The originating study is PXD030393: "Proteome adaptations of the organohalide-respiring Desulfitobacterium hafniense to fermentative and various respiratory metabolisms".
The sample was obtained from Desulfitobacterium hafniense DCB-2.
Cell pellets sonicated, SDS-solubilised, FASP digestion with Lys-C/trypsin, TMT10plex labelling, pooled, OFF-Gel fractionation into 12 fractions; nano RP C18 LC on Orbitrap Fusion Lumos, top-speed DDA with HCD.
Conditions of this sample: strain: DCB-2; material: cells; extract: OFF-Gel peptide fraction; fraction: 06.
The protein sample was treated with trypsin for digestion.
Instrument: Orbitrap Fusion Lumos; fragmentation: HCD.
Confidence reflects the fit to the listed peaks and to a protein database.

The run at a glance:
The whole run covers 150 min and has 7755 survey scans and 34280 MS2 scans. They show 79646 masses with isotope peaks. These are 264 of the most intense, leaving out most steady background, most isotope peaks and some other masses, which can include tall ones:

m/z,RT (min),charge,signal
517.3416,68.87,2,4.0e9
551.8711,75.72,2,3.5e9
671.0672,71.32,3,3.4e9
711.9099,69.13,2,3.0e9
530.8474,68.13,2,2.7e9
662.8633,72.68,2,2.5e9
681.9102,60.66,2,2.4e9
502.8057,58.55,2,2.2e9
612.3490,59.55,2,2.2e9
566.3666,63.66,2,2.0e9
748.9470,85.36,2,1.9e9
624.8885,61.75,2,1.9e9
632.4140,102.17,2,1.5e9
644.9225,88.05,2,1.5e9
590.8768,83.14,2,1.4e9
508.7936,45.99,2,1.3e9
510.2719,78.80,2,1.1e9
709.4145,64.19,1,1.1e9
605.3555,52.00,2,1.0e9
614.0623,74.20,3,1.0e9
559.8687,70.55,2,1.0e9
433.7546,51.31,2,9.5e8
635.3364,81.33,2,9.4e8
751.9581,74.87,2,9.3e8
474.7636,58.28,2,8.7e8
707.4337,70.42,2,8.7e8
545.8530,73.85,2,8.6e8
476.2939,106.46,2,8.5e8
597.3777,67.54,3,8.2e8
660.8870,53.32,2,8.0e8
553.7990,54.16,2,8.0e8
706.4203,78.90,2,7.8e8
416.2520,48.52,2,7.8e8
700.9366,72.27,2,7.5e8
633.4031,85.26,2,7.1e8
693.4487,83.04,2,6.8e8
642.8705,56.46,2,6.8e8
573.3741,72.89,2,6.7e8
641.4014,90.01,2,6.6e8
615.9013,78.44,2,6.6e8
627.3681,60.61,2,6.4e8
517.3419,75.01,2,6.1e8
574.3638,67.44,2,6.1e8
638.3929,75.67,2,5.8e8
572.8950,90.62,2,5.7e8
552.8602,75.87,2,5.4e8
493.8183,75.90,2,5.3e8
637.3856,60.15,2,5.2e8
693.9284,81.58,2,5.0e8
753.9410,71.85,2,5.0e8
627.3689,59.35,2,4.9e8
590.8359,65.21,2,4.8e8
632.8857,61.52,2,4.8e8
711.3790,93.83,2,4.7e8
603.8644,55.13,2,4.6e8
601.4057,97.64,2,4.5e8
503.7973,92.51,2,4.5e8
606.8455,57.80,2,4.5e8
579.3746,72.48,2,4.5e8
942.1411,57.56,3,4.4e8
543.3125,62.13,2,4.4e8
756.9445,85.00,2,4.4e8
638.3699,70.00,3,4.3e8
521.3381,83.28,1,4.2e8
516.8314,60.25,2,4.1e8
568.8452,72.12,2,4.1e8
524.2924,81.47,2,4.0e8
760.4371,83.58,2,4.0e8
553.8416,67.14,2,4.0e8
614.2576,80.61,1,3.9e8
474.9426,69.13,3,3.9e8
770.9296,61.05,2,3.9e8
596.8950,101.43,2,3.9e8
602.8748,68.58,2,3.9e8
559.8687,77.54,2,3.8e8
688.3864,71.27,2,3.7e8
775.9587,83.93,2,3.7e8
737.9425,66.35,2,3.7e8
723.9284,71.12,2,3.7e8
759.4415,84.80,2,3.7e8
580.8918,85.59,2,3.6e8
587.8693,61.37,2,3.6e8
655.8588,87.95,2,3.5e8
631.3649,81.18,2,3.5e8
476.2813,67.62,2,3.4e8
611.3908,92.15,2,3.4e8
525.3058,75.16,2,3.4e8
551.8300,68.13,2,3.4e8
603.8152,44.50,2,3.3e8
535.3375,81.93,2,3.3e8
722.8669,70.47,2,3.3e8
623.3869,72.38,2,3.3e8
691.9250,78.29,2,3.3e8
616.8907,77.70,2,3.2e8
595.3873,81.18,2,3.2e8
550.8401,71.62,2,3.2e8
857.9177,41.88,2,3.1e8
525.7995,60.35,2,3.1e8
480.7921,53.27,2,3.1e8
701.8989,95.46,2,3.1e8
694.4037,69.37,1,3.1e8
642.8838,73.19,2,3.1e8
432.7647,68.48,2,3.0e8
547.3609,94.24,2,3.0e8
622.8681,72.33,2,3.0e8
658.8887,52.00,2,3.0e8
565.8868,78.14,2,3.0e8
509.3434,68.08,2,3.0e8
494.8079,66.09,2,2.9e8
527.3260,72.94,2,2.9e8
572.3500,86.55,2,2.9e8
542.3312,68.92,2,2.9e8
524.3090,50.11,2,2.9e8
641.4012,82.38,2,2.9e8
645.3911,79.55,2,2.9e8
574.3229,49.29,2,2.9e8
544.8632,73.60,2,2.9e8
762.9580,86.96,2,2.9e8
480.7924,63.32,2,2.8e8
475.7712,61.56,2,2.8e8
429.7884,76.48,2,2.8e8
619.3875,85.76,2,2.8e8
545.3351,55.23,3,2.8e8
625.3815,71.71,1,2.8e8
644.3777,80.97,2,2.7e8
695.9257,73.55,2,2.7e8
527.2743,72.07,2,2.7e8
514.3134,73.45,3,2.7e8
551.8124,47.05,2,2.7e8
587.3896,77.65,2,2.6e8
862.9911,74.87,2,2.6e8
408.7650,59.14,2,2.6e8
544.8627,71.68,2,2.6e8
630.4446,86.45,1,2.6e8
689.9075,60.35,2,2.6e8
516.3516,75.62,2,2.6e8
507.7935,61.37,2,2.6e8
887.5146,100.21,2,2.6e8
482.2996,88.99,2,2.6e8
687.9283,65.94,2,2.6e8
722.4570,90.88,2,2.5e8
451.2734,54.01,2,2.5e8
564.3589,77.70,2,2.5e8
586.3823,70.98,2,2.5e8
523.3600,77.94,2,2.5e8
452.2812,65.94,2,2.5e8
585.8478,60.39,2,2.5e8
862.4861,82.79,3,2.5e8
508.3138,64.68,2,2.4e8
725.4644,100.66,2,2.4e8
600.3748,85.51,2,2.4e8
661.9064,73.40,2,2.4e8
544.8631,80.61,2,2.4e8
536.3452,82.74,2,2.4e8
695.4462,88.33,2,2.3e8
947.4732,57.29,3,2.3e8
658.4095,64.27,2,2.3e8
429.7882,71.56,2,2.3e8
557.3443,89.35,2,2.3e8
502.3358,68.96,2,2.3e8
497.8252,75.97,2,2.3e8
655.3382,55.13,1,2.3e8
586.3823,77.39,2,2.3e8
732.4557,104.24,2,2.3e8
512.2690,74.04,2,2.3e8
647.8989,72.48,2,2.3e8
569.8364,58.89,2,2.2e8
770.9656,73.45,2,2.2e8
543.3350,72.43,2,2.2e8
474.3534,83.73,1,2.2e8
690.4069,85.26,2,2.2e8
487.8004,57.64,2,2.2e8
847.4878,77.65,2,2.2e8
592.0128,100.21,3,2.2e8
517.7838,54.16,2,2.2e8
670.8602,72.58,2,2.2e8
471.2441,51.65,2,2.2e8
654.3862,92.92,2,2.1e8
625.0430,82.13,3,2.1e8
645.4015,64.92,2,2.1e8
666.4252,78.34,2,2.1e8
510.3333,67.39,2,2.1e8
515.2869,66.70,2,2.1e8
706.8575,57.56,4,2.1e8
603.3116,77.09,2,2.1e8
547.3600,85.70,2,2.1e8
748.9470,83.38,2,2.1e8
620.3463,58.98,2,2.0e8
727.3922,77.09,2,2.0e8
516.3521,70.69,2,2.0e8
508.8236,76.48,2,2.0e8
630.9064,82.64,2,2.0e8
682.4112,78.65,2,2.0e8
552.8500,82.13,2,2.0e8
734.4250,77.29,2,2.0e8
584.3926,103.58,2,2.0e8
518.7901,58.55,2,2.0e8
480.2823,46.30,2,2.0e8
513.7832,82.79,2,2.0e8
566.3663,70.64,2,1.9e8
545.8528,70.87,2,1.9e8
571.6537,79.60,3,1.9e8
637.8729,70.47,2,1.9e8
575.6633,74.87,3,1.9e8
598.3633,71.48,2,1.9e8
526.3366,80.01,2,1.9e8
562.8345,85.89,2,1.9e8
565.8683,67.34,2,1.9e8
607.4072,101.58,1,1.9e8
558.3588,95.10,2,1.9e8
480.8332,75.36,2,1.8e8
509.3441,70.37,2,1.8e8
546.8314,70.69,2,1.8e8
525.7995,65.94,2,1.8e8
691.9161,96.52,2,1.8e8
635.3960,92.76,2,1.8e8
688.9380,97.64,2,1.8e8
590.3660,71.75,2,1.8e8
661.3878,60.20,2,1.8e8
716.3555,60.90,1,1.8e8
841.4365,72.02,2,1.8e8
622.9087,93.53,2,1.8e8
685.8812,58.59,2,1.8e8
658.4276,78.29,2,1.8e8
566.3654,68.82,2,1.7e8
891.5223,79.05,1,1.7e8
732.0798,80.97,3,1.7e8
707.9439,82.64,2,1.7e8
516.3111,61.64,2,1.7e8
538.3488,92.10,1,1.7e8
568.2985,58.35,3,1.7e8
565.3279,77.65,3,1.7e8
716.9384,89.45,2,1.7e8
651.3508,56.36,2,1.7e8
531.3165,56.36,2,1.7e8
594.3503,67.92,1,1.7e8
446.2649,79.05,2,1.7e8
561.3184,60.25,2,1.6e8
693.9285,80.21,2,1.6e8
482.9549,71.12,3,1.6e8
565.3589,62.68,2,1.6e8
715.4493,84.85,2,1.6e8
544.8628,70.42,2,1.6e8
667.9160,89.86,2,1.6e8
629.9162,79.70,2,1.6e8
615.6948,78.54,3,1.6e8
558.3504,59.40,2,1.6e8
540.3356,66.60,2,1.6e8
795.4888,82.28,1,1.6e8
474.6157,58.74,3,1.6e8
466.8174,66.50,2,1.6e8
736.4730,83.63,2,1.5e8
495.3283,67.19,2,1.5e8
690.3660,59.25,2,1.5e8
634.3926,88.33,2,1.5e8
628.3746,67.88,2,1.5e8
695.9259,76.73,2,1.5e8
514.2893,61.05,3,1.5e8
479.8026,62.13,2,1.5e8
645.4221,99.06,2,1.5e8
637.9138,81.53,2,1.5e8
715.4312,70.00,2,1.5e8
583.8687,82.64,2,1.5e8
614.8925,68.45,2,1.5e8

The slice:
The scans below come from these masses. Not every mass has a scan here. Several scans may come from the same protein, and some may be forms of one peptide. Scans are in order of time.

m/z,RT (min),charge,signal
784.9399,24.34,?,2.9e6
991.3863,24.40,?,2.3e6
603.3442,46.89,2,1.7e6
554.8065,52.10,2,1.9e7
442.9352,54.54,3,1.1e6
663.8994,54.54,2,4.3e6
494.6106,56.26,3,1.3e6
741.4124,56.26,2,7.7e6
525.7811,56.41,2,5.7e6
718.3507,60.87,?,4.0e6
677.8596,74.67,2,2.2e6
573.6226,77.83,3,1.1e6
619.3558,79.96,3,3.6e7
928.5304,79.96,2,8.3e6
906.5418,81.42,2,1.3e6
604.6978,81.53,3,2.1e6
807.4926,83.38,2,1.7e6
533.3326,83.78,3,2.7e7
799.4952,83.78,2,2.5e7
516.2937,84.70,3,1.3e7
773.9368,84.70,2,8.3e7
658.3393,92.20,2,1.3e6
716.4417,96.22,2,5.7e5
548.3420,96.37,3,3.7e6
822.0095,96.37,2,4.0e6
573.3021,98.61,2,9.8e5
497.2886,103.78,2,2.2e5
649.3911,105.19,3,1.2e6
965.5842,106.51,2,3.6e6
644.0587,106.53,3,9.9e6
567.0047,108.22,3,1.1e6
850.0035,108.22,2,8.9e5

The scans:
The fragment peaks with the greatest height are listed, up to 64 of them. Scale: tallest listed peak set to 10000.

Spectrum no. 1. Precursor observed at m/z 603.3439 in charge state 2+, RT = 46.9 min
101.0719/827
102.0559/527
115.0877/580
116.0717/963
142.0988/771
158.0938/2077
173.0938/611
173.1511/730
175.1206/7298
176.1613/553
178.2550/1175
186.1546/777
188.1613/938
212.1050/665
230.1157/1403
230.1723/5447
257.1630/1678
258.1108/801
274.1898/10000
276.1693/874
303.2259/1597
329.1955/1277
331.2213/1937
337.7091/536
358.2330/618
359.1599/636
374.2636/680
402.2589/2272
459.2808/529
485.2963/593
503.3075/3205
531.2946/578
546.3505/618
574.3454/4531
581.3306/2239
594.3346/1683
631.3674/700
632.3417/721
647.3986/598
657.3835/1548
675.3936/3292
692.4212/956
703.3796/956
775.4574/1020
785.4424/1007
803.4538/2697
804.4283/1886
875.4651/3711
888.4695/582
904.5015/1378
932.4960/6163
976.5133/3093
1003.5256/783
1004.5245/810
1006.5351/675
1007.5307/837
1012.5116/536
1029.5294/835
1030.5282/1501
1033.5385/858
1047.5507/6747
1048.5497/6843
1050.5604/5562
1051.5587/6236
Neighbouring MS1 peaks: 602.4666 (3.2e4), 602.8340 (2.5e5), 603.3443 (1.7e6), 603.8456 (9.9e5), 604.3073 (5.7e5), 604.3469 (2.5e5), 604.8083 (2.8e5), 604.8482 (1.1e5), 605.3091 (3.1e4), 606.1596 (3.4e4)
Labelled peaks:
175.1206	y1
274.1898	y2
531.2946	y4
632.3417	y5
703.3796	y6
804.4283	y7
875.4651	y8
331.2213	b1
402.2589	b2
503.3075	b3
574.3454	b4
675.3936	b5
803.4538	b6
932.4960	b7
158.0938	y1-NH3
257.1630	y2-NH3
485.2963	b3-H2O
657.3835	b5-H2O
785.4424	b6-H2O
303.2259	a1
374.2636	a2
546.3505	a4
647.3986	a5
775.4574	a6
904.5015	a7
594.3346	parent-H2O^2
173.0938	int(AT)
212.1050	int(TQ-H2O)
230.1157	int(TQ)
258.1108	int(QE)
359.1599	int(TQE)
101.0719	immonium Q
102.0559	immonium E
230.1723	intact tag
Top candidate: [+229.1629]-TATATQEVR
Est. probability: 99%
Protein: DNA helicase RecQ (Dhaf_2928, B8FYM8)

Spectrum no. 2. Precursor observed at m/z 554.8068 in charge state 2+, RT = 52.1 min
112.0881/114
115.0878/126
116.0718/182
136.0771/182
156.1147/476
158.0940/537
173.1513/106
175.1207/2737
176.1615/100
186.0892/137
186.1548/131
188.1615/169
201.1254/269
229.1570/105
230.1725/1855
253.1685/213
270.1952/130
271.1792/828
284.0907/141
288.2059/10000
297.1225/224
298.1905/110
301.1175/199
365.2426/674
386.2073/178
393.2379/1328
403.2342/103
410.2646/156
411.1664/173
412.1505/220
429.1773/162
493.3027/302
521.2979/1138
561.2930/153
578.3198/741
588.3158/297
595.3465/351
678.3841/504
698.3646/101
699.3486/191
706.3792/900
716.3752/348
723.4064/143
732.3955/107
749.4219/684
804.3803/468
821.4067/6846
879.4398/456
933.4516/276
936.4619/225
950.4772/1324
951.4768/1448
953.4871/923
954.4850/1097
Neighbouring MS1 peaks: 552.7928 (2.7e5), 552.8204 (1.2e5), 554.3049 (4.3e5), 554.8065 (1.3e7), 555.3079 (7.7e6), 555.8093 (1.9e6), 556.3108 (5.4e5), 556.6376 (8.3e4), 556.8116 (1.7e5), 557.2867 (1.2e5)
Labelled peaks:
175.1207	y1
288.2059	y2
403.2342	y3
588.3158	y5
716.3752	y6
393.2379	b1
521.2979	b2
578.3198	b3
706.3792	b4
821.4067	b5
158.0940	y1-NH3
270.1952	y2-H2O
271.1792	y2-NH3
386.2073	y3-NH3
698.3646	y6-H2O
699.3486	y6-NH3
561.2930	b3-NH3
804.3803	b5-NH3
365.2426	a1
493.3027	a2
678.3841	a4
186.0892	int(QG)
301.1175	int(GQD)
429.1773	int(QGQD)
112.0881	immonium R-NH3
136.0771	immonium Y
230.1725	intact tag
Top candidate: [+229.1629]-YQGQDIR
Est. probability: 99%
Protein: DegV family protein (Dhaf_2801, B8FXA6)

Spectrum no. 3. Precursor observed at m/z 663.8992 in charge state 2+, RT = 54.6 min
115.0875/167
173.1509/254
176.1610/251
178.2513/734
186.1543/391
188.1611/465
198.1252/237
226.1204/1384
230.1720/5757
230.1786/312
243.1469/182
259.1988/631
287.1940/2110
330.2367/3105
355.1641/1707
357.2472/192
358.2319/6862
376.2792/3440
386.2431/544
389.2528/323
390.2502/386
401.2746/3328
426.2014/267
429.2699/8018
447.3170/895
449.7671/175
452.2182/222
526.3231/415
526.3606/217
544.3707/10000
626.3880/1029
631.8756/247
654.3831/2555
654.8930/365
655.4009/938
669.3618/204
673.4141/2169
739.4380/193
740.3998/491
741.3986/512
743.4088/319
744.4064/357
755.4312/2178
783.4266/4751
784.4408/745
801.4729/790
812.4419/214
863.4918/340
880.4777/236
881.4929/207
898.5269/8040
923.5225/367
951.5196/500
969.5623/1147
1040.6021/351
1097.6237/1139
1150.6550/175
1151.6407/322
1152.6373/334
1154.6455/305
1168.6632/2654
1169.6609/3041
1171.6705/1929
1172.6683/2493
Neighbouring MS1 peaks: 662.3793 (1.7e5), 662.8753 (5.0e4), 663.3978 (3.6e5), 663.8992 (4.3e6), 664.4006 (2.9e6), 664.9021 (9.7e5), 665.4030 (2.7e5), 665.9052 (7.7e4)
Labelled peaks:
376.2792	y1
447.3170	y2
544.3707	y3
673.4141	y4
801.4729	y5
898.5269	y6
449.7671	y6^2
969.5623	y7
1040.6021	y8
287.1940	b1
358.2319	b2
429.2699	b3
526.3231	b4
654.3831	b5
783.4266	b6
880.4777	b7
951.5196	b8
526.3606	y3-H2O
655.4009	y4-H2O
784.4408	y5-NH3
881.4929	y6-NH3
259.1988	a1
330.2367	a2
401.2746	a3
626.3880	a5
755.4312	a6
923.5225	a8
654.8930	parent-H2O^2
198.1252	int(PQ-CO)
226.1204	int(PQ)
355.1641	int(PQE)
426.2014	int(APQE)
452.2182	int(PQEP)
230.1720	intact tag
Top candidate: [+229.1629]-GAAPQEPAK[+229.1629]
Est. probability: 99%
Protein: Molybdenum ABC transporter, periplasmic molybdate-binding protein (Dhaf_4560, B8FWR3)

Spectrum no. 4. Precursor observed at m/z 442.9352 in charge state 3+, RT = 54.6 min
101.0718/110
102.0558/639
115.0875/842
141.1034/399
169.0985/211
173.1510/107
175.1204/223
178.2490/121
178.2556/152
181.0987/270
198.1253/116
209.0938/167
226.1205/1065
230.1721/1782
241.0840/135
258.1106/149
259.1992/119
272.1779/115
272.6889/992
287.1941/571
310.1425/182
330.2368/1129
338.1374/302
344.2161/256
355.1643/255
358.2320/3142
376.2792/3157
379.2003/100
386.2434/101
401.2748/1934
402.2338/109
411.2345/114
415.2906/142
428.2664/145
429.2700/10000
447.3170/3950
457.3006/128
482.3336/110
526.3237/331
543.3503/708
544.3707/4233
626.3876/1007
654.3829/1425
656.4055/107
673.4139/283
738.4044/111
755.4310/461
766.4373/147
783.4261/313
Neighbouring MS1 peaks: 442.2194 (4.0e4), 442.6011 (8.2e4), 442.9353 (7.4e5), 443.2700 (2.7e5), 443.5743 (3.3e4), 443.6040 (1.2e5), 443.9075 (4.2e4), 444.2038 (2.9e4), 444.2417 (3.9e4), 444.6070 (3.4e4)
The same neutral mass as scan 3, at another charge and at about the same time. Recurring here: scan 3's b3, b4, b5, b6, y1, y2, y3 and y4.
Labelled peaks:
376.2792	y1
447.3170	y2
544.3707	y3
272.6889	y3^2
673.4139	y4
287.1941	b1
358.2320	b2
429.2700	b3
526.3237	b4
654.3829	b5
783.4261	b6
259.1992	a1
330.2368	a2
401.2748	a3
626.3876	a5
755.4310	a6
141.1034	int(AP-CO)
169.0985	int(AP)
198.1253	int(PQ-CO)
226.1205	int(PQ)
258.1106	int(QE)
355.1643	int(PQE)
101.0718	immonium Q
102.0558	immonium E
230.1721	intact tag
Top candidate: [+229.1629]-GAAPQEPAK[+229.1629]
Est. probability: 99%
Protein: Molybdenum ABC transporter, periplasmic molybdate-binding protein (Dhaf_4560, B8FWR3)

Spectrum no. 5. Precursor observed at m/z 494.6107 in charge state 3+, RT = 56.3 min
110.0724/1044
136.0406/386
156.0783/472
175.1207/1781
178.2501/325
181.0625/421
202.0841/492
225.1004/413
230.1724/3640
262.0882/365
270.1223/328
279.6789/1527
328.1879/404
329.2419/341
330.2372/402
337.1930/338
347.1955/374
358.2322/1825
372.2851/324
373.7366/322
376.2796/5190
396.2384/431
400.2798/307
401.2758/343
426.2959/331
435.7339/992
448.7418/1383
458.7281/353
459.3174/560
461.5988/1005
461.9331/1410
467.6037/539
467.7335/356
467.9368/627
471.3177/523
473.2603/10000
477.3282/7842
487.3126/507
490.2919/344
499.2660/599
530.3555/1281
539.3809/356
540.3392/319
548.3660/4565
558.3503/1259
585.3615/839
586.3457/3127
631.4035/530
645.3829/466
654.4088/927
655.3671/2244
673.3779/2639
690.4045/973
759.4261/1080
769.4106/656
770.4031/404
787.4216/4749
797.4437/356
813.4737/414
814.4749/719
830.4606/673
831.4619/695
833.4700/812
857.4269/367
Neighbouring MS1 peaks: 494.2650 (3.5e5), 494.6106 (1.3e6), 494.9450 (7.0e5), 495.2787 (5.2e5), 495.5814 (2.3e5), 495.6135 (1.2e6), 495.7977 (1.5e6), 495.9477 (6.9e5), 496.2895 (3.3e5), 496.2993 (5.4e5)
Labelled peaks:
376.2796	y1
477.3282	y2
548.3660	y3
448.7418	y6^2
337.1930	y7^3
358.2322	b1
473.2603	b2
586.3457	b3
673.3779	b4
787.4216	b5
459.3174	y2-H2O
530.3555	y3-H2O
631.4035	y4-CH4SO
655.3671	b4-H2O
769.4106	b5-H2O
770.4031	b5-NH3
330.2372	a1
558.3503	a3
645.3829	a4
759.4261	a5
202.0841	int(SN)
262.0882	int(NM[+15.9949])
230.1724	intact tag
Top candidate: [+229.1629]-QDISNM[+15.9949]ATK[+229.1629]
Est. probability: 99%
Protein: Uncharacterized protein (Dhaf_4448, B8FVQ1)

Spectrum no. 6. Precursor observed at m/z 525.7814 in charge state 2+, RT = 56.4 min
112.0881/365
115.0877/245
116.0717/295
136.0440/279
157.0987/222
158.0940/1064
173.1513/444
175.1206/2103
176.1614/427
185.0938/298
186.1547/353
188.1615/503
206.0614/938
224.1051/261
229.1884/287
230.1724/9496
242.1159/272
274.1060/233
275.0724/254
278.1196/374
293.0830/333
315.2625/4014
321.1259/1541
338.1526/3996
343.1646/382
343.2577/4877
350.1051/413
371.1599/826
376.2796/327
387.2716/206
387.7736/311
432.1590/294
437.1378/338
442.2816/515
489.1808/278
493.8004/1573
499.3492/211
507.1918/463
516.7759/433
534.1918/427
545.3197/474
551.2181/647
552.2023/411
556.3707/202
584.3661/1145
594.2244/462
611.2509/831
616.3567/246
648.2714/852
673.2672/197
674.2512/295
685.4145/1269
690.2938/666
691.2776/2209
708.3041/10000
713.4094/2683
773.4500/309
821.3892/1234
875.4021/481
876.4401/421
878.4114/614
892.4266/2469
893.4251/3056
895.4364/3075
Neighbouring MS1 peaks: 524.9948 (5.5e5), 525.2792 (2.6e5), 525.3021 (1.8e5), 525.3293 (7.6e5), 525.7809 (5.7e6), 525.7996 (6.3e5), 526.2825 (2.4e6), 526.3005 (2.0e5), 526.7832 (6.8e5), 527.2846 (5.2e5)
Labelled peaks: no ion series assigned
Top candidate: unassigned

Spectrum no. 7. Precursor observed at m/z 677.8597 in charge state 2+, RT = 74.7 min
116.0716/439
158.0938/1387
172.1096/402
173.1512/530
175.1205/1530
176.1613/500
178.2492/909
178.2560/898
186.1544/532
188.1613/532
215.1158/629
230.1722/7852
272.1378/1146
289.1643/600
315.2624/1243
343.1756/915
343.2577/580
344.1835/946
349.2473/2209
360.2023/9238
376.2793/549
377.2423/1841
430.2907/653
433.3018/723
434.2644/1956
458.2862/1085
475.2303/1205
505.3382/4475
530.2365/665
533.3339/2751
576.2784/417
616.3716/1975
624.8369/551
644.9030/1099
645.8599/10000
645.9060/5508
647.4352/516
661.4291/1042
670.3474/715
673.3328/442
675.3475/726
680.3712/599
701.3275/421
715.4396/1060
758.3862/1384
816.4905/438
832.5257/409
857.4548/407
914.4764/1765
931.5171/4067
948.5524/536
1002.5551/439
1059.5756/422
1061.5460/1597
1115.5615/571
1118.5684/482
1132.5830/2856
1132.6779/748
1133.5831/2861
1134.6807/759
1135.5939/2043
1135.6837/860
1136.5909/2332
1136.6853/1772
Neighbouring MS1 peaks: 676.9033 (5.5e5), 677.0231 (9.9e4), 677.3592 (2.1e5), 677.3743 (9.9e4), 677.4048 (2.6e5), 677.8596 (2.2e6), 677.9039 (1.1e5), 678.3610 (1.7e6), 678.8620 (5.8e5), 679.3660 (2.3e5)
Labelled peaks:
175.1205	y1
289.1643	y3
360.2023	y4
475.2303	y5
576.2784	y6
675.3475	y7
377.2423	b1
434.2644	b2
533.3339	b3
680.3712	b4
158.0938	y1-NH3
215.1158	y2-NH3
272.1378	y3-NH3
343.1756	y4-NH3
758.3862	y8-CH4SO
857.4548	y9-CH4SO
914.4764	y10-CH4SO
616.3716	b4-CH4SO
715.4396	b5-CH4SO
816.4905	b6-CH4SO
931.5171	b7-CH4SO
1002.5551	b8-CH4SO
1059.5756	b9-CH4SO
349.2473	a1
505.3382	a3
645.8599	parent-CH4SO^2
230.1722	intact tag
Top candidate: [+229.1629]-FGVM[+15.9949]VTDAGGR
Est. probability: 99%
Protein: Glucose-1-phosphate adenylyltransferase (glgC, B8G1G5)

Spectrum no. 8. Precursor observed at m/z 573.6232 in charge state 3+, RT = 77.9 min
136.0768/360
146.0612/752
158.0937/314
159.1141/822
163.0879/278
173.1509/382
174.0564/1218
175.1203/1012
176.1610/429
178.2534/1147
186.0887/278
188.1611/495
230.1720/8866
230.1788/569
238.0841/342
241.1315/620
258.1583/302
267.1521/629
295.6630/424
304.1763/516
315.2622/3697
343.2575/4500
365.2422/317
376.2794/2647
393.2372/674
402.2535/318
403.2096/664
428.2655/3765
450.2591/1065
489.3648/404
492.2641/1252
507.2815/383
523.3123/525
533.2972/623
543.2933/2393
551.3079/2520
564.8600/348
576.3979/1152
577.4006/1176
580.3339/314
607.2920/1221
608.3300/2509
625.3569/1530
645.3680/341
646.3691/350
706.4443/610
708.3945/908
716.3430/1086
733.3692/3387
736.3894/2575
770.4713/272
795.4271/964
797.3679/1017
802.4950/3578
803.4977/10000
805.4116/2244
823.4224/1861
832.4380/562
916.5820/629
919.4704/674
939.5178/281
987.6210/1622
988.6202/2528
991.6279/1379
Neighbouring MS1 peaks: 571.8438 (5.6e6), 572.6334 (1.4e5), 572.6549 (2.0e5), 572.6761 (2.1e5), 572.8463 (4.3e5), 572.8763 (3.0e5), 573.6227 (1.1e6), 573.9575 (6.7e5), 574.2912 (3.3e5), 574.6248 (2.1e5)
Labelled peaks:
175.1203	y1
492.2641	y4
607.2920	y5
797.3679	y6
393.2372	b1
450.2591	b2
551.3079	b3
608.3300	b4
736.3894	b5
823.4224	b6
158.0937	y1-NH3
258.1583	y2-CH4SO
428.2655	y4-CH4SO
543.2933	y5-CH4SO
733.3692	y6-CH4SO
832.4380	y7-CH4SO
919.4704	y8-CH4SO
533.2972	b3-H2O
805.4116	b6-H2O
365.2422	a1
523.3123	a3
580.3339	a4
708.3945	a5
795.4271	a6
136.0768	immonium Y
230.1720	intact tag
Top candidate: [+229.1629]-YGTGQSVW[+3.9949]DGIM[+15.9949]R
Est. probability: 90%
Protein: Adenosylhomocysteinase (ahcY, B8G010)

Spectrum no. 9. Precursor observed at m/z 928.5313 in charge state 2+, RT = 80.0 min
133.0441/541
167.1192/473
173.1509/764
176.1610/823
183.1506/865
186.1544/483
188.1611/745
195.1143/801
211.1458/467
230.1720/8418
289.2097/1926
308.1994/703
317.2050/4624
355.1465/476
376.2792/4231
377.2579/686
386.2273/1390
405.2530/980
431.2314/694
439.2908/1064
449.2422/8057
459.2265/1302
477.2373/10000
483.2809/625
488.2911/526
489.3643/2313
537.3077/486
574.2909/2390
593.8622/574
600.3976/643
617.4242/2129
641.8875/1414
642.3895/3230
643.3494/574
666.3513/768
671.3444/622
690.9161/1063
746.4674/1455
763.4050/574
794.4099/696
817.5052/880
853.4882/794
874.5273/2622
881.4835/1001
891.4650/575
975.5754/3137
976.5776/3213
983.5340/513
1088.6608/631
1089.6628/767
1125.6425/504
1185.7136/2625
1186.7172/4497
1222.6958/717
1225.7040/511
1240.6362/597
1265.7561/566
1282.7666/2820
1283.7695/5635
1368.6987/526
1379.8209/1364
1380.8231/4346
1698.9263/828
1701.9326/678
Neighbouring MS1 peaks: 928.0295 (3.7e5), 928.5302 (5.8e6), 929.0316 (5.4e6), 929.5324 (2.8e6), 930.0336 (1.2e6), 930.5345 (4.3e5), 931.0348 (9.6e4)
Labelled peaks:
376.2792	y1
489.3643	y2
617.4242	y3
746.4674	y4
817.5052	y5
874.5273	y6
975.5754	y7
488.2911	y7^2
1088.6608	y8
1185.7136	y9
1282.7666	y10
641.8875	y10^2
1379.8209	y11
317.2050	b1
477.2373	b2
574.2909	b3
671.3444	b4
881.4835	b6
600.3976	y3-NH3
459.2265	b2-H2O
289.2097	a1
449.2422	a2
643.3494	a4
853.4882	a6
167.1192	int(PP-CO)
183.1506	int(PI-CO)
195.1143	int(PP)
211.1458	int(PI)
308.1994	int(PPI)
355.1465	int(C[+57.0215]PP)
405.2530	int(PPPI)
537.3077	int(PPITGA)
133.0441	immonium C(cam)
230.1720	intact tag
976.5776	y7 iso1
1089.6628	y8 iso1
Top candidate: [+229.1629]-SC[+57.0215]PPPITGAEQLK[+229.1629]
Est. probability: 99%
Protein: 2-hydroxyglutaryl-CoA dehydratase D-component (Dhaf_3912, B8FSD9)

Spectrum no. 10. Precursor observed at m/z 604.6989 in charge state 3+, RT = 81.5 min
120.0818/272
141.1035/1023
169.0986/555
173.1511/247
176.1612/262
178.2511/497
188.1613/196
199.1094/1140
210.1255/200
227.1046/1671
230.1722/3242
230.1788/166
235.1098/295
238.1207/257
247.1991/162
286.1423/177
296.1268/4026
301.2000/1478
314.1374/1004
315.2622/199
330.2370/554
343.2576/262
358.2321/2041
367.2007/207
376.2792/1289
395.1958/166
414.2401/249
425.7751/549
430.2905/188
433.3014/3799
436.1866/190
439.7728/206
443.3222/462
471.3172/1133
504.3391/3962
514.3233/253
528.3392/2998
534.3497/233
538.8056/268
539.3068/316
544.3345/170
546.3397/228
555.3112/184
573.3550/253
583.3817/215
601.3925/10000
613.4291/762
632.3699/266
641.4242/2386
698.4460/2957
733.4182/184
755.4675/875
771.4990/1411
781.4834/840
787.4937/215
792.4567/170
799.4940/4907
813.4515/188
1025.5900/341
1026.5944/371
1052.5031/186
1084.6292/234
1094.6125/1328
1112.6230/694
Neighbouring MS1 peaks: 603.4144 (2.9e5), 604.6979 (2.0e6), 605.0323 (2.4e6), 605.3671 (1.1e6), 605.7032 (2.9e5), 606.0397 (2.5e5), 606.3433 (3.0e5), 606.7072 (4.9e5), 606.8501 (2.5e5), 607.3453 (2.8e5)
Labelled peaks:
376.2792	y1
433.3014	y2
504.3391	y3
601.3925	y4
301.2000	y4^2
787.4937	y6
358.2321	b1
471.3172	b2
528.3392	b3
641.4242	b4
698.4460	b5
799.4940	b6
1025.5900	b8
1112.6230	b9
583.3817	y4-H2O
781.4834	b6-H2O
1094.6125	b9-H2O
330.2370	a1
443.3222	a2
613.4291	a4
771.4990	a6
1084.6292	a9
141.1035	int(PA-CO)
169.0986	int(PA)
199.1094	int(TP)
227.1046	int(PE)
296.1268	int(PES-H2O)
314.1374	int(PES)
230.1722	intact tag
1026.5944	b8 iso1
Top candidate: [+229.1629]-QIGIGTPESVPAGK[+229.1629]
Est. probability: 99%
Protein: Molybdenum ABC transporter, periplasmic molybdate-binding protein (Dhaf_4560, B8FWR3)

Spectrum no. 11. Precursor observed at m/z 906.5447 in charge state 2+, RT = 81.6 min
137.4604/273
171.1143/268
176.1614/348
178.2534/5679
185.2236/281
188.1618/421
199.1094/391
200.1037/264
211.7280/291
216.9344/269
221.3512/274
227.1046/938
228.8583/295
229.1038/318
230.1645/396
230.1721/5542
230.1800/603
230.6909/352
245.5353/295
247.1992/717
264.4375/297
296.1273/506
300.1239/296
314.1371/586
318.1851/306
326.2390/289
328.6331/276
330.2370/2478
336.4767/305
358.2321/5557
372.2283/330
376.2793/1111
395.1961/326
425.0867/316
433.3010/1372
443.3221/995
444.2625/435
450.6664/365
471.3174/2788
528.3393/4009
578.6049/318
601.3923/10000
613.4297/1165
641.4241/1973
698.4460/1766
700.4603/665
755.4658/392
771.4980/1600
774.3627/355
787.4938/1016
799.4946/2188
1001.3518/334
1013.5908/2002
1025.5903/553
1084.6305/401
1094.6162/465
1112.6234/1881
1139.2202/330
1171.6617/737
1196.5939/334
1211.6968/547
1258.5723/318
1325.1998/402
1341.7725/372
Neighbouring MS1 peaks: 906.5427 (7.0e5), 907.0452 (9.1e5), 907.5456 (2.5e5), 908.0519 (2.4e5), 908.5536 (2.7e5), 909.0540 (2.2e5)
The same neutral mass as scan 10, at another charge and at about the same time. Recurring here: scan 10's b5, b6, b8, b9, y1, y2, y4 and y6.
Labelled peaks:
376.2793	y1
433.3010	y2
601.3923	y4
700.4603	y5
787.4938	y6
1013.5908	y8
1171.6617	y10
1341.7725	y12
358.2321	b1
471.3174	b2
528.3393	b3
641.4241	b4
698.4460	b5
799.4946	b6
1025.5903	b8
1112.6234	b9
1211.6968	b10
1094.6162	b9-H2O
330.2370	a1
443.3221	a2
613.4297	a4
771.4980	a6
1084.6305	a9
171.1143	int(IG)
199.1094	int(TP)
227.1046	int(PE)
296.1273	int(PES-H2O)
314.1371	int(PES)
230.1721	intact tag
Top candidate: [+229.1629]-QIGIGTPESVPAGK[+229.1629]
Est. probability: 99%
Protein: Molybdenum ABC transporter, periplasmic molybdate-binding protein (Dhaf_4560, B8FWR3)

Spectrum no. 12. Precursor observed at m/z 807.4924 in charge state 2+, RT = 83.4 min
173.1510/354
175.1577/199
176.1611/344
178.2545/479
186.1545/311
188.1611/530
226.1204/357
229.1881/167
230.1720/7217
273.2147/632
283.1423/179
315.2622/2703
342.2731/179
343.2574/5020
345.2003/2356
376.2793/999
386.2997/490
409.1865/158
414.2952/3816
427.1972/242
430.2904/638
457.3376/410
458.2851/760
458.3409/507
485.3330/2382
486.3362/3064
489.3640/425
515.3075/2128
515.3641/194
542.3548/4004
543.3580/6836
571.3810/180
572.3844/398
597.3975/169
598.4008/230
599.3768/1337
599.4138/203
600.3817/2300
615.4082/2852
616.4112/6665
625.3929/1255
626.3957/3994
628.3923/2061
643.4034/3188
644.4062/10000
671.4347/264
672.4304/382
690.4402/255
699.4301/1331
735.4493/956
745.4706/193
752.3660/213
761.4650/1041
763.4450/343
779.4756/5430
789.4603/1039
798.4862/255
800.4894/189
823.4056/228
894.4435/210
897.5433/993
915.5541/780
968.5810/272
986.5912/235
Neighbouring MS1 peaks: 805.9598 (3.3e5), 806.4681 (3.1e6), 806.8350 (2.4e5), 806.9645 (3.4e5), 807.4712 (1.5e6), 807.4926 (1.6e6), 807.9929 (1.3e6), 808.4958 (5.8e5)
Labelled peaks: no ion series assigned
Top candidate: unknown

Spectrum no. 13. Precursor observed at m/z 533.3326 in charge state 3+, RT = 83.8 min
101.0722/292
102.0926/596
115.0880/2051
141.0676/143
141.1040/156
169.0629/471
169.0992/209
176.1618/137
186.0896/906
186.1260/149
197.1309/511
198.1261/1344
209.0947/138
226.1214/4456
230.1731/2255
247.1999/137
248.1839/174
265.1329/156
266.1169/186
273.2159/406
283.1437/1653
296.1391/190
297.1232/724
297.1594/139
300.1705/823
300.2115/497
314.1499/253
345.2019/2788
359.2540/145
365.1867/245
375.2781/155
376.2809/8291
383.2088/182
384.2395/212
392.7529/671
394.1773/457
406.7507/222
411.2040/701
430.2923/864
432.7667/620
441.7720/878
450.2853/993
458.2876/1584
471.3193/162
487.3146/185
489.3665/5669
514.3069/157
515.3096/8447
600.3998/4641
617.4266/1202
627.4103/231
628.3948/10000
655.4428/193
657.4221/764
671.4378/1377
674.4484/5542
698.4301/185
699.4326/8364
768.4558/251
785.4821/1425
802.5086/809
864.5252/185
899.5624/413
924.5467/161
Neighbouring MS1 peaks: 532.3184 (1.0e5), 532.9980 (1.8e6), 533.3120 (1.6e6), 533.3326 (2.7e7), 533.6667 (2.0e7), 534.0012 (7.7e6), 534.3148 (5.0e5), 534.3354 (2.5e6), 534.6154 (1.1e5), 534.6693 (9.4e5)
Labelled peaks:
376.2809	y1
489.3665	y2
617.4266	y3
674.4484	y4
802.5086	y5
899.5624	y6
450.2853	y6^2
345.2019	b1
458.2876	b2
515.3096	b3
628.3948	b4
699.4326	b5
924.5467	b7
359.2540	y1-NH3
600.3998	y3-NH3
657.4221	y4-NH3
785.4821	y5-NH3
441.7720	y6-NH3^2
430.2923	a2
487.3146	a3
671.4378	a5
141.1040	int(AP-CO)
169.0992	int(AP)
186.0896	int(QG)
198.1261	int(PQ-CO)
226.1214	int(PQ)
283.1437	int(PQG)
297.1594	int(APQ)
314.1499	int(QGQ)
411.2040	int(PQGQ)
101.0722	immonium Q
230.1731	intact tag
Top candidate: [+229.1629]-DIGLAPQGQLK[+229.1629]
Est. probability: 99%
Protein: Adenosylhomocysteinase (ahcY, B8G010)

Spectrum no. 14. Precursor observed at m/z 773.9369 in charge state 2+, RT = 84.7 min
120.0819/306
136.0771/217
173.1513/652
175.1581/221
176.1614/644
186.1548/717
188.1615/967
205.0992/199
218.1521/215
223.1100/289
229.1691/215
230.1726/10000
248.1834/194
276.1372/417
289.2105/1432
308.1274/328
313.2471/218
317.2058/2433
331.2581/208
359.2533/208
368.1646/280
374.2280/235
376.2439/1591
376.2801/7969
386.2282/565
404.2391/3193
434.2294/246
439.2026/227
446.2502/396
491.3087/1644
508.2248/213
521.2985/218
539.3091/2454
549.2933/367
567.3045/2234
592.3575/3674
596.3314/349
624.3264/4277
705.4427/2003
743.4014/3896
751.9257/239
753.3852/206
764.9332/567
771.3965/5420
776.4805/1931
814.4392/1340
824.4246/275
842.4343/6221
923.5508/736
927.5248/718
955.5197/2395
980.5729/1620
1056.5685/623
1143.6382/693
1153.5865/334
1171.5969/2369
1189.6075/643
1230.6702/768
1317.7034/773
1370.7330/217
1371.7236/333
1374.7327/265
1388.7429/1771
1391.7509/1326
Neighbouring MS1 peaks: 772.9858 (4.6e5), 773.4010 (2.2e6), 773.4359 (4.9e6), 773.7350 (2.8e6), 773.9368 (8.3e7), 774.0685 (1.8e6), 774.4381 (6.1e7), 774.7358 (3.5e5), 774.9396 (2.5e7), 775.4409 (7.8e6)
Labelled peaks:
376.2801	y1
491.3087	y2
592.3575	y3
705.4427	y4
776.4805	y5
923.5508	y6
980.5729	y7
1143.6382	y8
1230.6702	y9
317.2058	b1
404.2391	b2
567.3045	b3
624.3264	b4
771.3965	b5
842.4343	b6
955.5197	b7
1056.5685	b8
1171.5969	b9
359.2533	y1-NH3
386.2282	b2-H2O
549.2933	b3-H2O
753.3852	b5-H2O
824.4246	b6-H2O
1153.5865	b9-H2O
289.2105	a1
376.2439	a2
539.3091	a3
596.3314	a4
743.4014	a5
814.4392	a6
927.5248	a7
764.9332	parent-H2O^2
205.0992	int(GF)
276.1372	int(GFA)
308.1274	int(SYG)
368.1646	int(YGF)
439.2026	int(YGFA)
120.0819	immonium F
136.0771	immonium Y
230.1726	intact tag
Top candidate: [+229.1629]-SSYGFAITDK[+229.1629]
Est. probability: 99%
Protein: 2-hydroxyglutaryl-CoA dehydratase D-component (Dhaf_3912, B8FSD9)

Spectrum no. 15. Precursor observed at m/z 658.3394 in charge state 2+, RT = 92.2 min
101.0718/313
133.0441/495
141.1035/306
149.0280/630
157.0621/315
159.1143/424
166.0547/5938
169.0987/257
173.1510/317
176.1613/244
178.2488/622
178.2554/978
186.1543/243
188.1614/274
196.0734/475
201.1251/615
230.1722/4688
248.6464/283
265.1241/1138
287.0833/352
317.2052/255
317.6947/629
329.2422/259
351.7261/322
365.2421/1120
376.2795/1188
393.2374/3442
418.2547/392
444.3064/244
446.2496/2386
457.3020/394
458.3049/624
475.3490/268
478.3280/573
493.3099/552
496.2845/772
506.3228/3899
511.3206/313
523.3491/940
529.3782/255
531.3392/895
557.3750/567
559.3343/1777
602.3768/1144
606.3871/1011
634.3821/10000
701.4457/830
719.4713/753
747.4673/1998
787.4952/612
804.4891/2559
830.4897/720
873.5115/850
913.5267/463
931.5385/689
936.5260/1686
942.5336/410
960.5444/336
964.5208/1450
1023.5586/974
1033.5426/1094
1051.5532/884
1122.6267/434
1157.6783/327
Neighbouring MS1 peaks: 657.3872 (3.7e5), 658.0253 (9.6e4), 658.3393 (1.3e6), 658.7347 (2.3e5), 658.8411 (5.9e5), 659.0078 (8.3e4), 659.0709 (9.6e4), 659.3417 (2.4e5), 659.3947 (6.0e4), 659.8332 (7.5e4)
Labelled peaks:
166.0547	y1
265.1241	y2
393.2374	b1
506.3228	b2
634.3821	b3
747.4673	b4
804.4891	b5
964.5208	b6
1051.5532	b7
201.1251	y2-CH4SO
1033.5426	b7-H2O
365.2421	a1
478.3280	a2
606.3871	a3
719.4713	a4
936.5260	a6
1023.5586	a7
101.0718	immonium Q
133.0441	immonium C(cam)
230.1722	intact tag
Top candidate: [+229.1629]-YLQIGC[+57.0215]SVM[+15.9949]
Est. probability: 99%
Protein: 2-hydroxyglutaryl-CoA dehydratase D-component (Dhaf_3912, B8FSD9)

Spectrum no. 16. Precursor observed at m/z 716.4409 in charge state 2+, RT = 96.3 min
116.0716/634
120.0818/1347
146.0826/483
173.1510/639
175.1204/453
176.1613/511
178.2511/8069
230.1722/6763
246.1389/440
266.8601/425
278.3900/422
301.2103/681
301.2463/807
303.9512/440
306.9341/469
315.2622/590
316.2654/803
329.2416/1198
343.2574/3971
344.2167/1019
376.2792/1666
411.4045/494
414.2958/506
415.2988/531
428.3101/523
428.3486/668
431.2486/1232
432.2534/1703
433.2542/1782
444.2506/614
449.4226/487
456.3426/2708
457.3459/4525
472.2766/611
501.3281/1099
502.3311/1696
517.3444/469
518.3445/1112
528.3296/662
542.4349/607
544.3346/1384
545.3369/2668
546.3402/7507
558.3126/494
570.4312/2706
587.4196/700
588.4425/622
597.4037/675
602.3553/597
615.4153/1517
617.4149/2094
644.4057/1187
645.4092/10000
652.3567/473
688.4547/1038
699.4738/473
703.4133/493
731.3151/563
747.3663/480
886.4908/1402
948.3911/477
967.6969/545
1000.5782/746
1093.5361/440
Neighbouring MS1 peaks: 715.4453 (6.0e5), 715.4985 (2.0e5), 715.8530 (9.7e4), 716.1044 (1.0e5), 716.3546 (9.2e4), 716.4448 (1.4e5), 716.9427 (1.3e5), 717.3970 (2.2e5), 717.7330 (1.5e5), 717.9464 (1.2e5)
Labelled peaks: no ion series assigned
Top candidate: unknown

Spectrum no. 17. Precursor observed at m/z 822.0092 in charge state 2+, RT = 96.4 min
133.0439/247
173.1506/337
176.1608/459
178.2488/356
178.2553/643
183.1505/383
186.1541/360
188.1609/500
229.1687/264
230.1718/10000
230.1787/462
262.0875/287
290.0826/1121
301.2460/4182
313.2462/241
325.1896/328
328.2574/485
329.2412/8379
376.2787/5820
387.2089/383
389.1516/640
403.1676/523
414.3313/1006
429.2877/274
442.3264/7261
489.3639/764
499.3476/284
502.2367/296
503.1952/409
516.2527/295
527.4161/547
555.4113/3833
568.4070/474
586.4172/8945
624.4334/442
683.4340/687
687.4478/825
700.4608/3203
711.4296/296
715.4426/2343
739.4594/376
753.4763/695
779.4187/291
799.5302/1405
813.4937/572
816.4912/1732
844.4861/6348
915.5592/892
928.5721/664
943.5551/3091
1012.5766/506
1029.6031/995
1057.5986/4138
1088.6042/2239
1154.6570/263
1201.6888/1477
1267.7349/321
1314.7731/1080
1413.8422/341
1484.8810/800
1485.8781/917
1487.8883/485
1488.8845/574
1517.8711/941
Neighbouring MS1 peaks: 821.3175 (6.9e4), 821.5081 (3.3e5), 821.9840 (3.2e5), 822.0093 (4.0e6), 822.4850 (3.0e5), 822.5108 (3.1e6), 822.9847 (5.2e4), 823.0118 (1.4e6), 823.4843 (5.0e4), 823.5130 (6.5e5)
Labelled peaks:
376.2787	y1
489.3639	y2
586.4172	y3
700.4608	y4
799.5302	y5
928.5721	y6
1088.6042	y7
1201.6888	y8
1314.7731	y9
329.2412	b1
442.3264	b2
555.4113	b3
715.4426	b4
844.4861	b5
943.5551	b6
1057.5986	b7
1154.6570	b8
1267.7349	b9
568.4070	y3-H2O
683.4340	y4-NH3
301.2460	a1
414.3313	a2
527.4161	a3
687.4478	a4
816.4912	a5
915.5592	a6
1029.6031	a7
813.4937	parent-NH3^2
262.0875	int(C[+57.0215]E-CO)
290.0826	int(C[+57.0215]E)
325.1896	int(NPI)
387.2089	int(IIC[+57.0215])
389.1516	int(C[+57.0215]EV)
403.1676	int(IC[+57.0215]E)
502.2367	int(IC[+57.0215]EV)
503.1952	int(C[+57.0215]EVN)
516.2527	int(IIC[+57.0215]E)
133.0439	immonium C(cam)
230.1718	intact tag
Top candidate: [+229.1629]-VIIC[+57.0215]EVNPIK[+229.1629]
Est. probability: 99%
Protein: Adenosylhomocysteinase (ahcY, B8G010)

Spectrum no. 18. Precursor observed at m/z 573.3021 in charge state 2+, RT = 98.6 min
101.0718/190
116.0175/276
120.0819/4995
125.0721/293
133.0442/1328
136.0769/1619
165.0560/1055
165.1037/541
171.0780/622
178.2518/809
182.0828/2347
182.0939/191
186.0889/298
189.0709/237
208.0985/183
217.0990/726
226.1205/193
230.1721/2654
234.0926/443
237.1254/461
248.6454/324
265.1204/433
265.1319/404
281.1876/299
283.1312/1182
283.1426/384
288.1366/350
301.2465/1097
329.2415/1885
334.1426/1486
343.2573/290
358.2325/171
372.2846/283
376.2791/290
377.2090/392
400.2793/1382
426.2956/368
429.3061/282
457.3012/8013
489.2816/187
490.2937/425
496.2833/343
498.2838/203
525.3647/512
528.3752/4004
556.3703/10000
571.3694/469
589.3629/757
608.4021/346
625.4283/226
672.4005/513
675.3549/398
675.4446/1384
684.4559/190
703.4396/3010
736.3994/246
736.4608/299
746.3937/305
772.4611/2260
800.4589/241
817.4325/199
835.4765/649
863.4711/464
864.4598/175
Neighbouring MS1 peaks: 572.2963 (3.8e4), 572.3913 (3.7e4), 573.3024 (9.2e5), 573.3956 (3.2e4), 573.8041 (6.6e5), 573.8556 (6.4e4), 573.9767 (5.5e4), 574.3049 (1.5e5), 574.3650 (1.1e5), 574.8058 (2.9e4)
Labelled peaks:
182.0828	y1
283.1312	y2
329.2415	b1
400.2793	b2
457.3012	b3
556.3703	b4
703.4396	b5
863.4711	b6
265.1204	y2-H2O
301.2465	a1
372.2846	a2
429.3061	a3
528.3752	a4
675.4446	a5
835.4765	a6
120.0819	immonium F
133.0442	immonium C(cam)
136.0769	immonium Y
230.1721	intact tag
Top candidate: [+229.1629]-VAGVFC[+57.0215]TY
Est. probability: 99%
Protein: 2-hydroxyglutaryl-CoA dehydratase D-component (Dhaf_3912, B8FSD9)

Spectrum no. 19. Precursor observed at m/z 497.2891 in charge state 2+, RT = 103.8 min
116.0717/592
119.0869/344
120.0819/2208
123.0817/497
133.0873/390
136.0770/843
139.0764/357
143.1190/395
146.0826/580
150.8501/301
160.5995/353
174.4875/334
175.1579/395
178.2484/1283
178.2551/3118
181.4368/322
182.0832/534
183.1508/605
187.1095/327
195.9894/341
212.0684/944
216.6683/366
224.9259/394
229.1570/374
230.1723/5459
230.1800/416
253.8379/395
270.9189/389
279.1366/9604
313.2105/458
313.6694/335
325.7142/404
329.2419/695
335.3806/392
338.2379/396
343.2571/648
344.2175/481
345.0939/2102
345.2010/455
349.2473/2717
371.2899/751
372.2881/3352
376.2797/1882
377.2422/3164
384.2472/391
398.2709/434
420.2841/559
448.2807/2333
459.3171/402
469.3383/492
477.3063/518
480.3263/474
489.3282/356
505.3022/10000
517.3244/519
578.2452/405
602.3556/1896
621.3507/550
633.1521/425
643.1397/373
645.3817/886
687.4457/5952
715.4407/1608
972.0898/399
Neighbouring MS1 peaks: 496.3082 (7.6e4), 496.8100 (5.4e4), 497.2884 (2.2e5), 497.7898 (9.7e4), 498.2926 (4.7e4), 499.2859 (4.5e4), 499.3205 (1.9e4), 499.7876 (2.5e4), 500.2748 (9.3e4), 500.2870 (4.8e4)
Labelled peaks:
182.0832	y1
279.1366	y2
377.2422	b1
448.2807	b2
505.3022	b3
602.3556	b4
715.4407	b5
349.2473	a1
420.2841	a2
477.3063	a3
687.4457	a5
120.0819	immonium F
136.0770	immonium Y
230.1723	intact tag
Top candidate: [+229.1629]-FAGPIPY
Est. probability: 98%
Protein: Nitrous-oxide reductase (Dhaf_0209, B8FZJ4)

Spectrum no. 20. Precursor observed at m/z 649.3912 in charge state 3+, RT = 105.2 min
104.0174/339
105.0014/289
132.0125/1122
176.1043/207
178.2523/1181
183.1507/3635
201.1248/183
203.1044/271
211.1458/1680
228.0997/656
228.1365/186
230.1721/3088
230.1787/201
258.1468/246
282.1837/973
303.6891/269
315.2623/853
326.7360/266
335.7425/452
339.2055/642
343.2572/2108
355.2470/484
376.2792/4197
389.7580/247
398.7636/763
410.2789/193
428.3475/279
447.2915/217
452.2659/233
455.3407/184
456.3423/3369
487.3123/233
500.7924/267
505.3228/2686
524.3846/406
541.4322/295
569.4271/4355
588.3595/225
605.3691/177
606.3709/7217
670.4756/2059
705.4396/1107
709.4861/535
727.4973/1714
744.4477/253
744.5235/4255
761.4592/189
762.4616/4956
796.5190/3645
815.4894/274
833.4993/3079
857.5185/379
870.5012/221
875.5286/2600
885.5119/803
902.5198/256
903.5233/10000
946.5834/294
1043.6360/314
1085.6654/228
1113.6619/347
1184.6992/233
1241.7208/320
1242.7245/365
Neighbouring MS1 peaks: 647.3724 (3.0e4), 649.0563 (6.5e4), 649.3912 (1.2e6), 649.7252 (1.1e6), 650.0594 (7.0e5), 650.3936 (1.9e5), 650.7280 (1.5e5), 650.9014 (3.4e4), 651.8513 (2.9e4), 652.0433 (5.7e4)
Labelled peaks:
376.2792	y1
505.3228	y2
606.3709	y3
303.6891	y3^2
705.4396	y4
762.4616	y5
833.4993	y6
946.5834	y7
343.2572	b1
456.3423	b2
569.4271	b3
670.4756	b4
727.4973	b5
1113.6619	b8
1184.6992	b9
1241.7208	b10
487.3123	y2-H2O
588.3595	y3-H2O
744.4477	y5-H2O
815.4894	y6-H2O
709.4861	b5-H2O
315.2623	a1
428.3475	a2
541.4322	a3
1085.6654	a8
201.1248	int(VT)
228.1365	int(AGV)
258.1468	int(GVT)
230.1721	intact tag
1242.7245	b10 iso1
Top candidate: [+229.1629]-ILITGC[+57.0215]P[+15.9949]LAGVTEK[+229.1629]
Est. probability: 65%
Alternatives: anything else, 35%
Protein: 2-hydroxyglutaryl-CoA dehydratase D-component (Dhaf_3912, B8FSD9), if the peptide is right

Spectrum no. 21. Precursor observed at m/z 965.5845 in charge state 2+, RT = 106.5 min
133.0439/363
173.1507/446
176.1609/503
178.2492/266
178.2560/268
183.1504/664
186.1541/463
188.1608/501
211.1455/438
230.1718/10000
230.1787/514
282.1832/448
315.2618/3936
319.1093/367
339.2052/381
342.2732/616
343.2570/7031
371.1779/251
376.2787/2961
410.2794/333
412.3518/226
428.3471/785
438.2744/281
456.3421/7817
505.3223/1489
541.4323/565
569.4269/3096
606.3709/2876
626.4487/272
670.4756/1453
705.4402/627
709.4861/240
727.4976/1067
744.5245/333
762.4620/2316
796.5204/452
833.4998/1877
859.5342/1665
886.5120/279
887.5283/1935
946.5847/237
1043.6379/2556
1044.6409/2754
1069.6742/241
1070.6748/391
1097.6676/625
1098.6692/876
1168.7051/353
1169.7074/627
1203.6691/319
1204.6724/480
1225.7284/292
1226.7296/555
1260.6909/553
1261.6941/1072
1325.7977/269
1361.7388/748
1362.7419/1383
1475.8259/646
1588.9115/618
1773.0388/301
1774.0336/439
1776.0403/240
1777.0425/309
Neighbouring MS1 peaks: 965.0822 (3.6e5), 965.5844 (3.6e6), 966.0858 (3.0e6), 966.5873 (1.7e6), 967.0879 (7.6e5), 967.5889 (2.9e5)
Labelled peaks:
376.2787	y1
505.3223	y2
606.3709	y3
705.4402	y4
762.4620	y5
833.4998	y6
946.5847	y7
1043.6379	y8
1203.6691	y9
1260.6909	y10
1361.7388	y11
343.2570	b1
456.3421	b2
569.4269	b3
670.4756	b4
727.4976	b5
887.5283	b6
1097.6676	b8
1168.7051	b9
1225.7284	b10
709.4861	b5-H2O
315.2618	a1
428.3471	a2
541.4323	a3
859.5342	a6
1069.6742	a8
183.1504	int(PL-CO)
211.1455	int(PL)
282.1832	int(PLA)
319.1093	int(TGC[+57.0215])
339.2052	int(PLAG)
371.1779	int(C[+57.0215]PL)
438.2744	int(PLAGV)
133.0439	immonium C(cam)
230.1718	intact tag
1044.6409	y8 iso1
Top candidate: [+229.1629]-ILITGC[+57.0215]PLAGVTEK[+229.1629]
Est. probability: 99%
Protein: 2-hydroxyglutaryl-CoA dehydratase D-component (Dhaf_3912, B8FSD9)

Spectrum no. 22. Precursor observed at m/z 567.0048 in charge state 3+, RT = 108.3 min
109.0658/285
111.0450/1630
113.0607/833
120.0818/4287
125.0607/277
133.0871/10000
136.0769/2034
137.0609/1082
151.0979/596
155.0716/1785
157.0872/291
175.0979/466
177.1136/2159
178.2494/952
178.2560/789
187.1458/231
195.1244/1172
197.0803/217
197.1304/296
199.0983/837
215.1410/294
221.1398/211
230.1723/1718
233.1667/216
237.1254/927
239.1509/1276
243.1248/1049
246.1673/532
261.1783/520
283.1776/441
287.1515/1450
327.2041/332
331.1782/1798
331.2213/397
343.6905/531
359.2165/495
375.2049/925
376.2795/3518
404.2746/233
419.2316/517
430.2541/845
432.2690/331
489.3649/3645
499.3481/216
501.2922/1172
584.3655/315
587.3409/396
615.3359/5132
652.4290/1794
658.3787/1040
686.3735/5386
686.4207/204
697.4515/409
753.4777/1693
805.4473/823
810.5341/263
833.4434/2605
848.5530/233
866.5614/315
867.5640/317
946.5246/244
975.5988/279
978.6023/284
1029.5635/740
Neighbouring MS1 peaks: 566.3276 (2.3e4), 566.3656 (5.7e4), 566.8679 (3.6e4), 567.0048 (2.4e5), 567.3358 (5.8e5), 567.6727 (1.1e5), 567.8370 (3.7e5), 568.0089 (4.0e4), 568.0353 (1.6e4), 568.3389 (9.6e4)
Labelled peaks:
376.2795	y1
489.3649	y2
652.4290	y3
753.4777	y4
866.5614	y5
359.2165	b1
430.2541	b2
501.2922	b3
615.3359	b4
686.3735	b5
833.4434	b6
946.5246	b7
848.5530	y5-H2O
1029.5635	b8-H2O
331.2213	a1
587.3409	a4
658.3787	a5
805.4473	a6
187.1458	int(LT-CO)
197.1304	int(LT-H2O)
215.1410	int(LT)
120.0818	immonium F
136.0769	immonium Y
230.1723	intact tag
867.5640	y5 iso1
Top candidate: [+229.1629]-EAANAFLTYLK[+229.1629]
Est. probability: 99%
Protein: Molybdenum ABC transporter, periplasmic molybdate-binding protein (Dhaf_4560, B8FWR3)

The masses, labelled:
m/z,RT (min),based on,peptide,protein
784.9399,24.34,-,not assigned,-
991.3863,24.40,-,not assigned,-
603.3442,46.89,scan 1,[+229.1629]-TATATQEVR,DNA helicase RecQ (B8FYM8)
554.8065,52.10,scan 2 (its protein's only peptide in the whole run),[+229.1629]-YQGQDIR,DegV family protein (B8FXA6) (rests on one peptide)
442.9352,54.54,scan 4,[+229.1629]-GAAPQEPAK[+229.1629],"Molybdenum ABC transporter, periplasmic molybdate-binding protein (B8FWR3)"
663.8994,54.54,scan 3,[+229.1629]-GAAPQEPAK[+229.1629],"Molybdenum ABC transporter, periplasmic molybdate-binding protein (B8FWR3)"
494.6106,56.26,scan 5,[+229.1629]-QDISNM[+15.9949]ATK[+229.1629],Uncharacterized protein (B8FVQ1)
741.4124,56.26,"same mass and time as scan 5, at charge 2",[+229.1629]-QDISNM[+15.9949]ATK[+229.1629],Uncharacterized protein (B8FVQ1)
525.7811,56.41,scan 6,not assigned,-
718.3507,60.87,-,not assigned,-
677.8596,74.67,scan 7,[+229.1629]-FGVM[+15.9949]VTDAGGR,glgC
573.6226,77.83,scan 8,[+229.1629]-YGTGQSVW[+3.9949]DGIM[+15.9949]R,ahcY
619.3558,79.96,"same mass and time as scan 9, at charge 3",[+229.1629]-SC[+57.0215]PPPITGAEQLK[+229.1629],2-hydroxyglutaryl-CoA dehydratase D-component (B8FSD9)
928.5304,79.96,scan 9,[+229.1629]-SC[+57.0215]PPPITGAEQLK[+229.1629],2-hydroxyglutaryl-CoA dehydratase D-component (B8FSD9)
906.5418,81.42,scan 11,[+229.1629]-QIGIGTPESVPAGK[+229.1629],"Molybdenum ABC transporter, periplasmic molybdate-binding protein (B8FWR3)"
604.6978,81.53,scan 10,[+229.1629]-QIGIGTPESVPAGK[+229.1629],"Molybdenum ABC transporter, periplasmic molybdate-binding protein (B8FWR3)"
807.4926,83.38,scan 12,not assigned,-
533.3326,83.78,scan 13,[+229.1629]-DIGLAPQGQLK[+229.1629],ahcY
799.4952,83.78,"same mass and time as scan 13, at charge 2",[+229.1629]-DIGLAPQGQLK[+229.1629],ahcY
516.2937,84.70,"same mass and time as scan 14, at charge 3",[+229.1629]-SSYGFAITDK[+229.1629],2-hydroxyglutaryl-CoA dehydratase D-component (B8FSD9)
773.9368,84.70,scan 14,[+229.1629]-SSYGFAITDK[+229.1629],2-hydroxyglutaryl-CoA dehydratase D-component (B8FSD9)
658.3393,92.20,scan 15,[+229.1629]-YLQIGC[+57.0215]SVM[+15.9949],2-hydroxyglutaryl-CoA dehydratase D-component (B8FSD9)
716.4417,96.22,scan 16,not assigned,-
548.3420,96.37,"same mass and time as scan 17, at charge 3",[+229.1629]-VIIC[+57.0215]EVNPIK[+229.1629],ahcY
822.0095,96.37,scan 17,[+229.1629]-VIIC[+57.0215]EVNPIK[+229.1629],ahcY
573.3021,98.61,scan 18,[+229.1629]-VAGVFC[+57.0215]TY,2-hydroxyglutaryl-CoA dehydratase D-component (B8FSD9)
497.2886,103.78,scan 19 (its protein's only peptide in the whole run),[+229.1629]-FAGPIPY,Nitrous-oxide reductase (B8FZJ4) (rests on one peptide)
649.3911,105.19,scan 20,[+229.1629]-ILITGC[+57.0215]P[+15.9949]LAGVTEK[+229.1629] (uncertain),"2-hydroxyglutaryl-CoA dehydratase D-component (B8FSD9), if the peptide is right"
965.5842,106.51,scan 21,[+229.1629]-ILITGC[+57.0215]PLAGVTEK[+229.1629],2-hydroxyglutaryl-CoA dehydratase D-component (B8FSD9)
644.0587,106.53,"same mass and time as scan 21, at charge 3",[+229.1629]-ILITGC[+57.0215]PLAGVTEK[+229.1629],2-hydroxyglutaryl-CoA dehydratase D-component (B8FSD9)
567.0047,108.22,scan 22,[+229.1629]-EAANAFLTYLK[+229.1629],"Molybdenum ABC transporter, periplasmic molybdate-binding protein (B8FWR3)"
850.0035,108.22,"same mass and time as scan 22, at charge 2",[+229.1629]-EAANAFLTYLK[+229.1629],"Molybdenum ABC transporter, periplasmic molybdate-binding protein (B8FWR3)"

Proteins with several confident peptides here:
- Scans 3, 4, 10, 11 and 22: 3 peptides of Molybdenum ABC transporter, periplasmic molybdate-binding protein (Dhaf_4560, B8FWR3). These scans cover residues 39-47, 156-169 and 250-260 of its 279 residues.
- Scans 8, 13 and 17: 3 peptides of Adenosylhomocysteinase (ahcY, B8G010). These scans cover residues 19-29, 198-210 and 244-253 of its 428 residues.
- Scans 9, 14, 15, 18 and 21: 5 peptides of 2-hydroxyglutaryl-CoA dehydratase D-component (Dhaf_3912, B8FSD9). These scans cover residues 34-41, 82-91, 188-200, 243-256 and 298-306 of its 384 residues. Scan 20 may belong here too.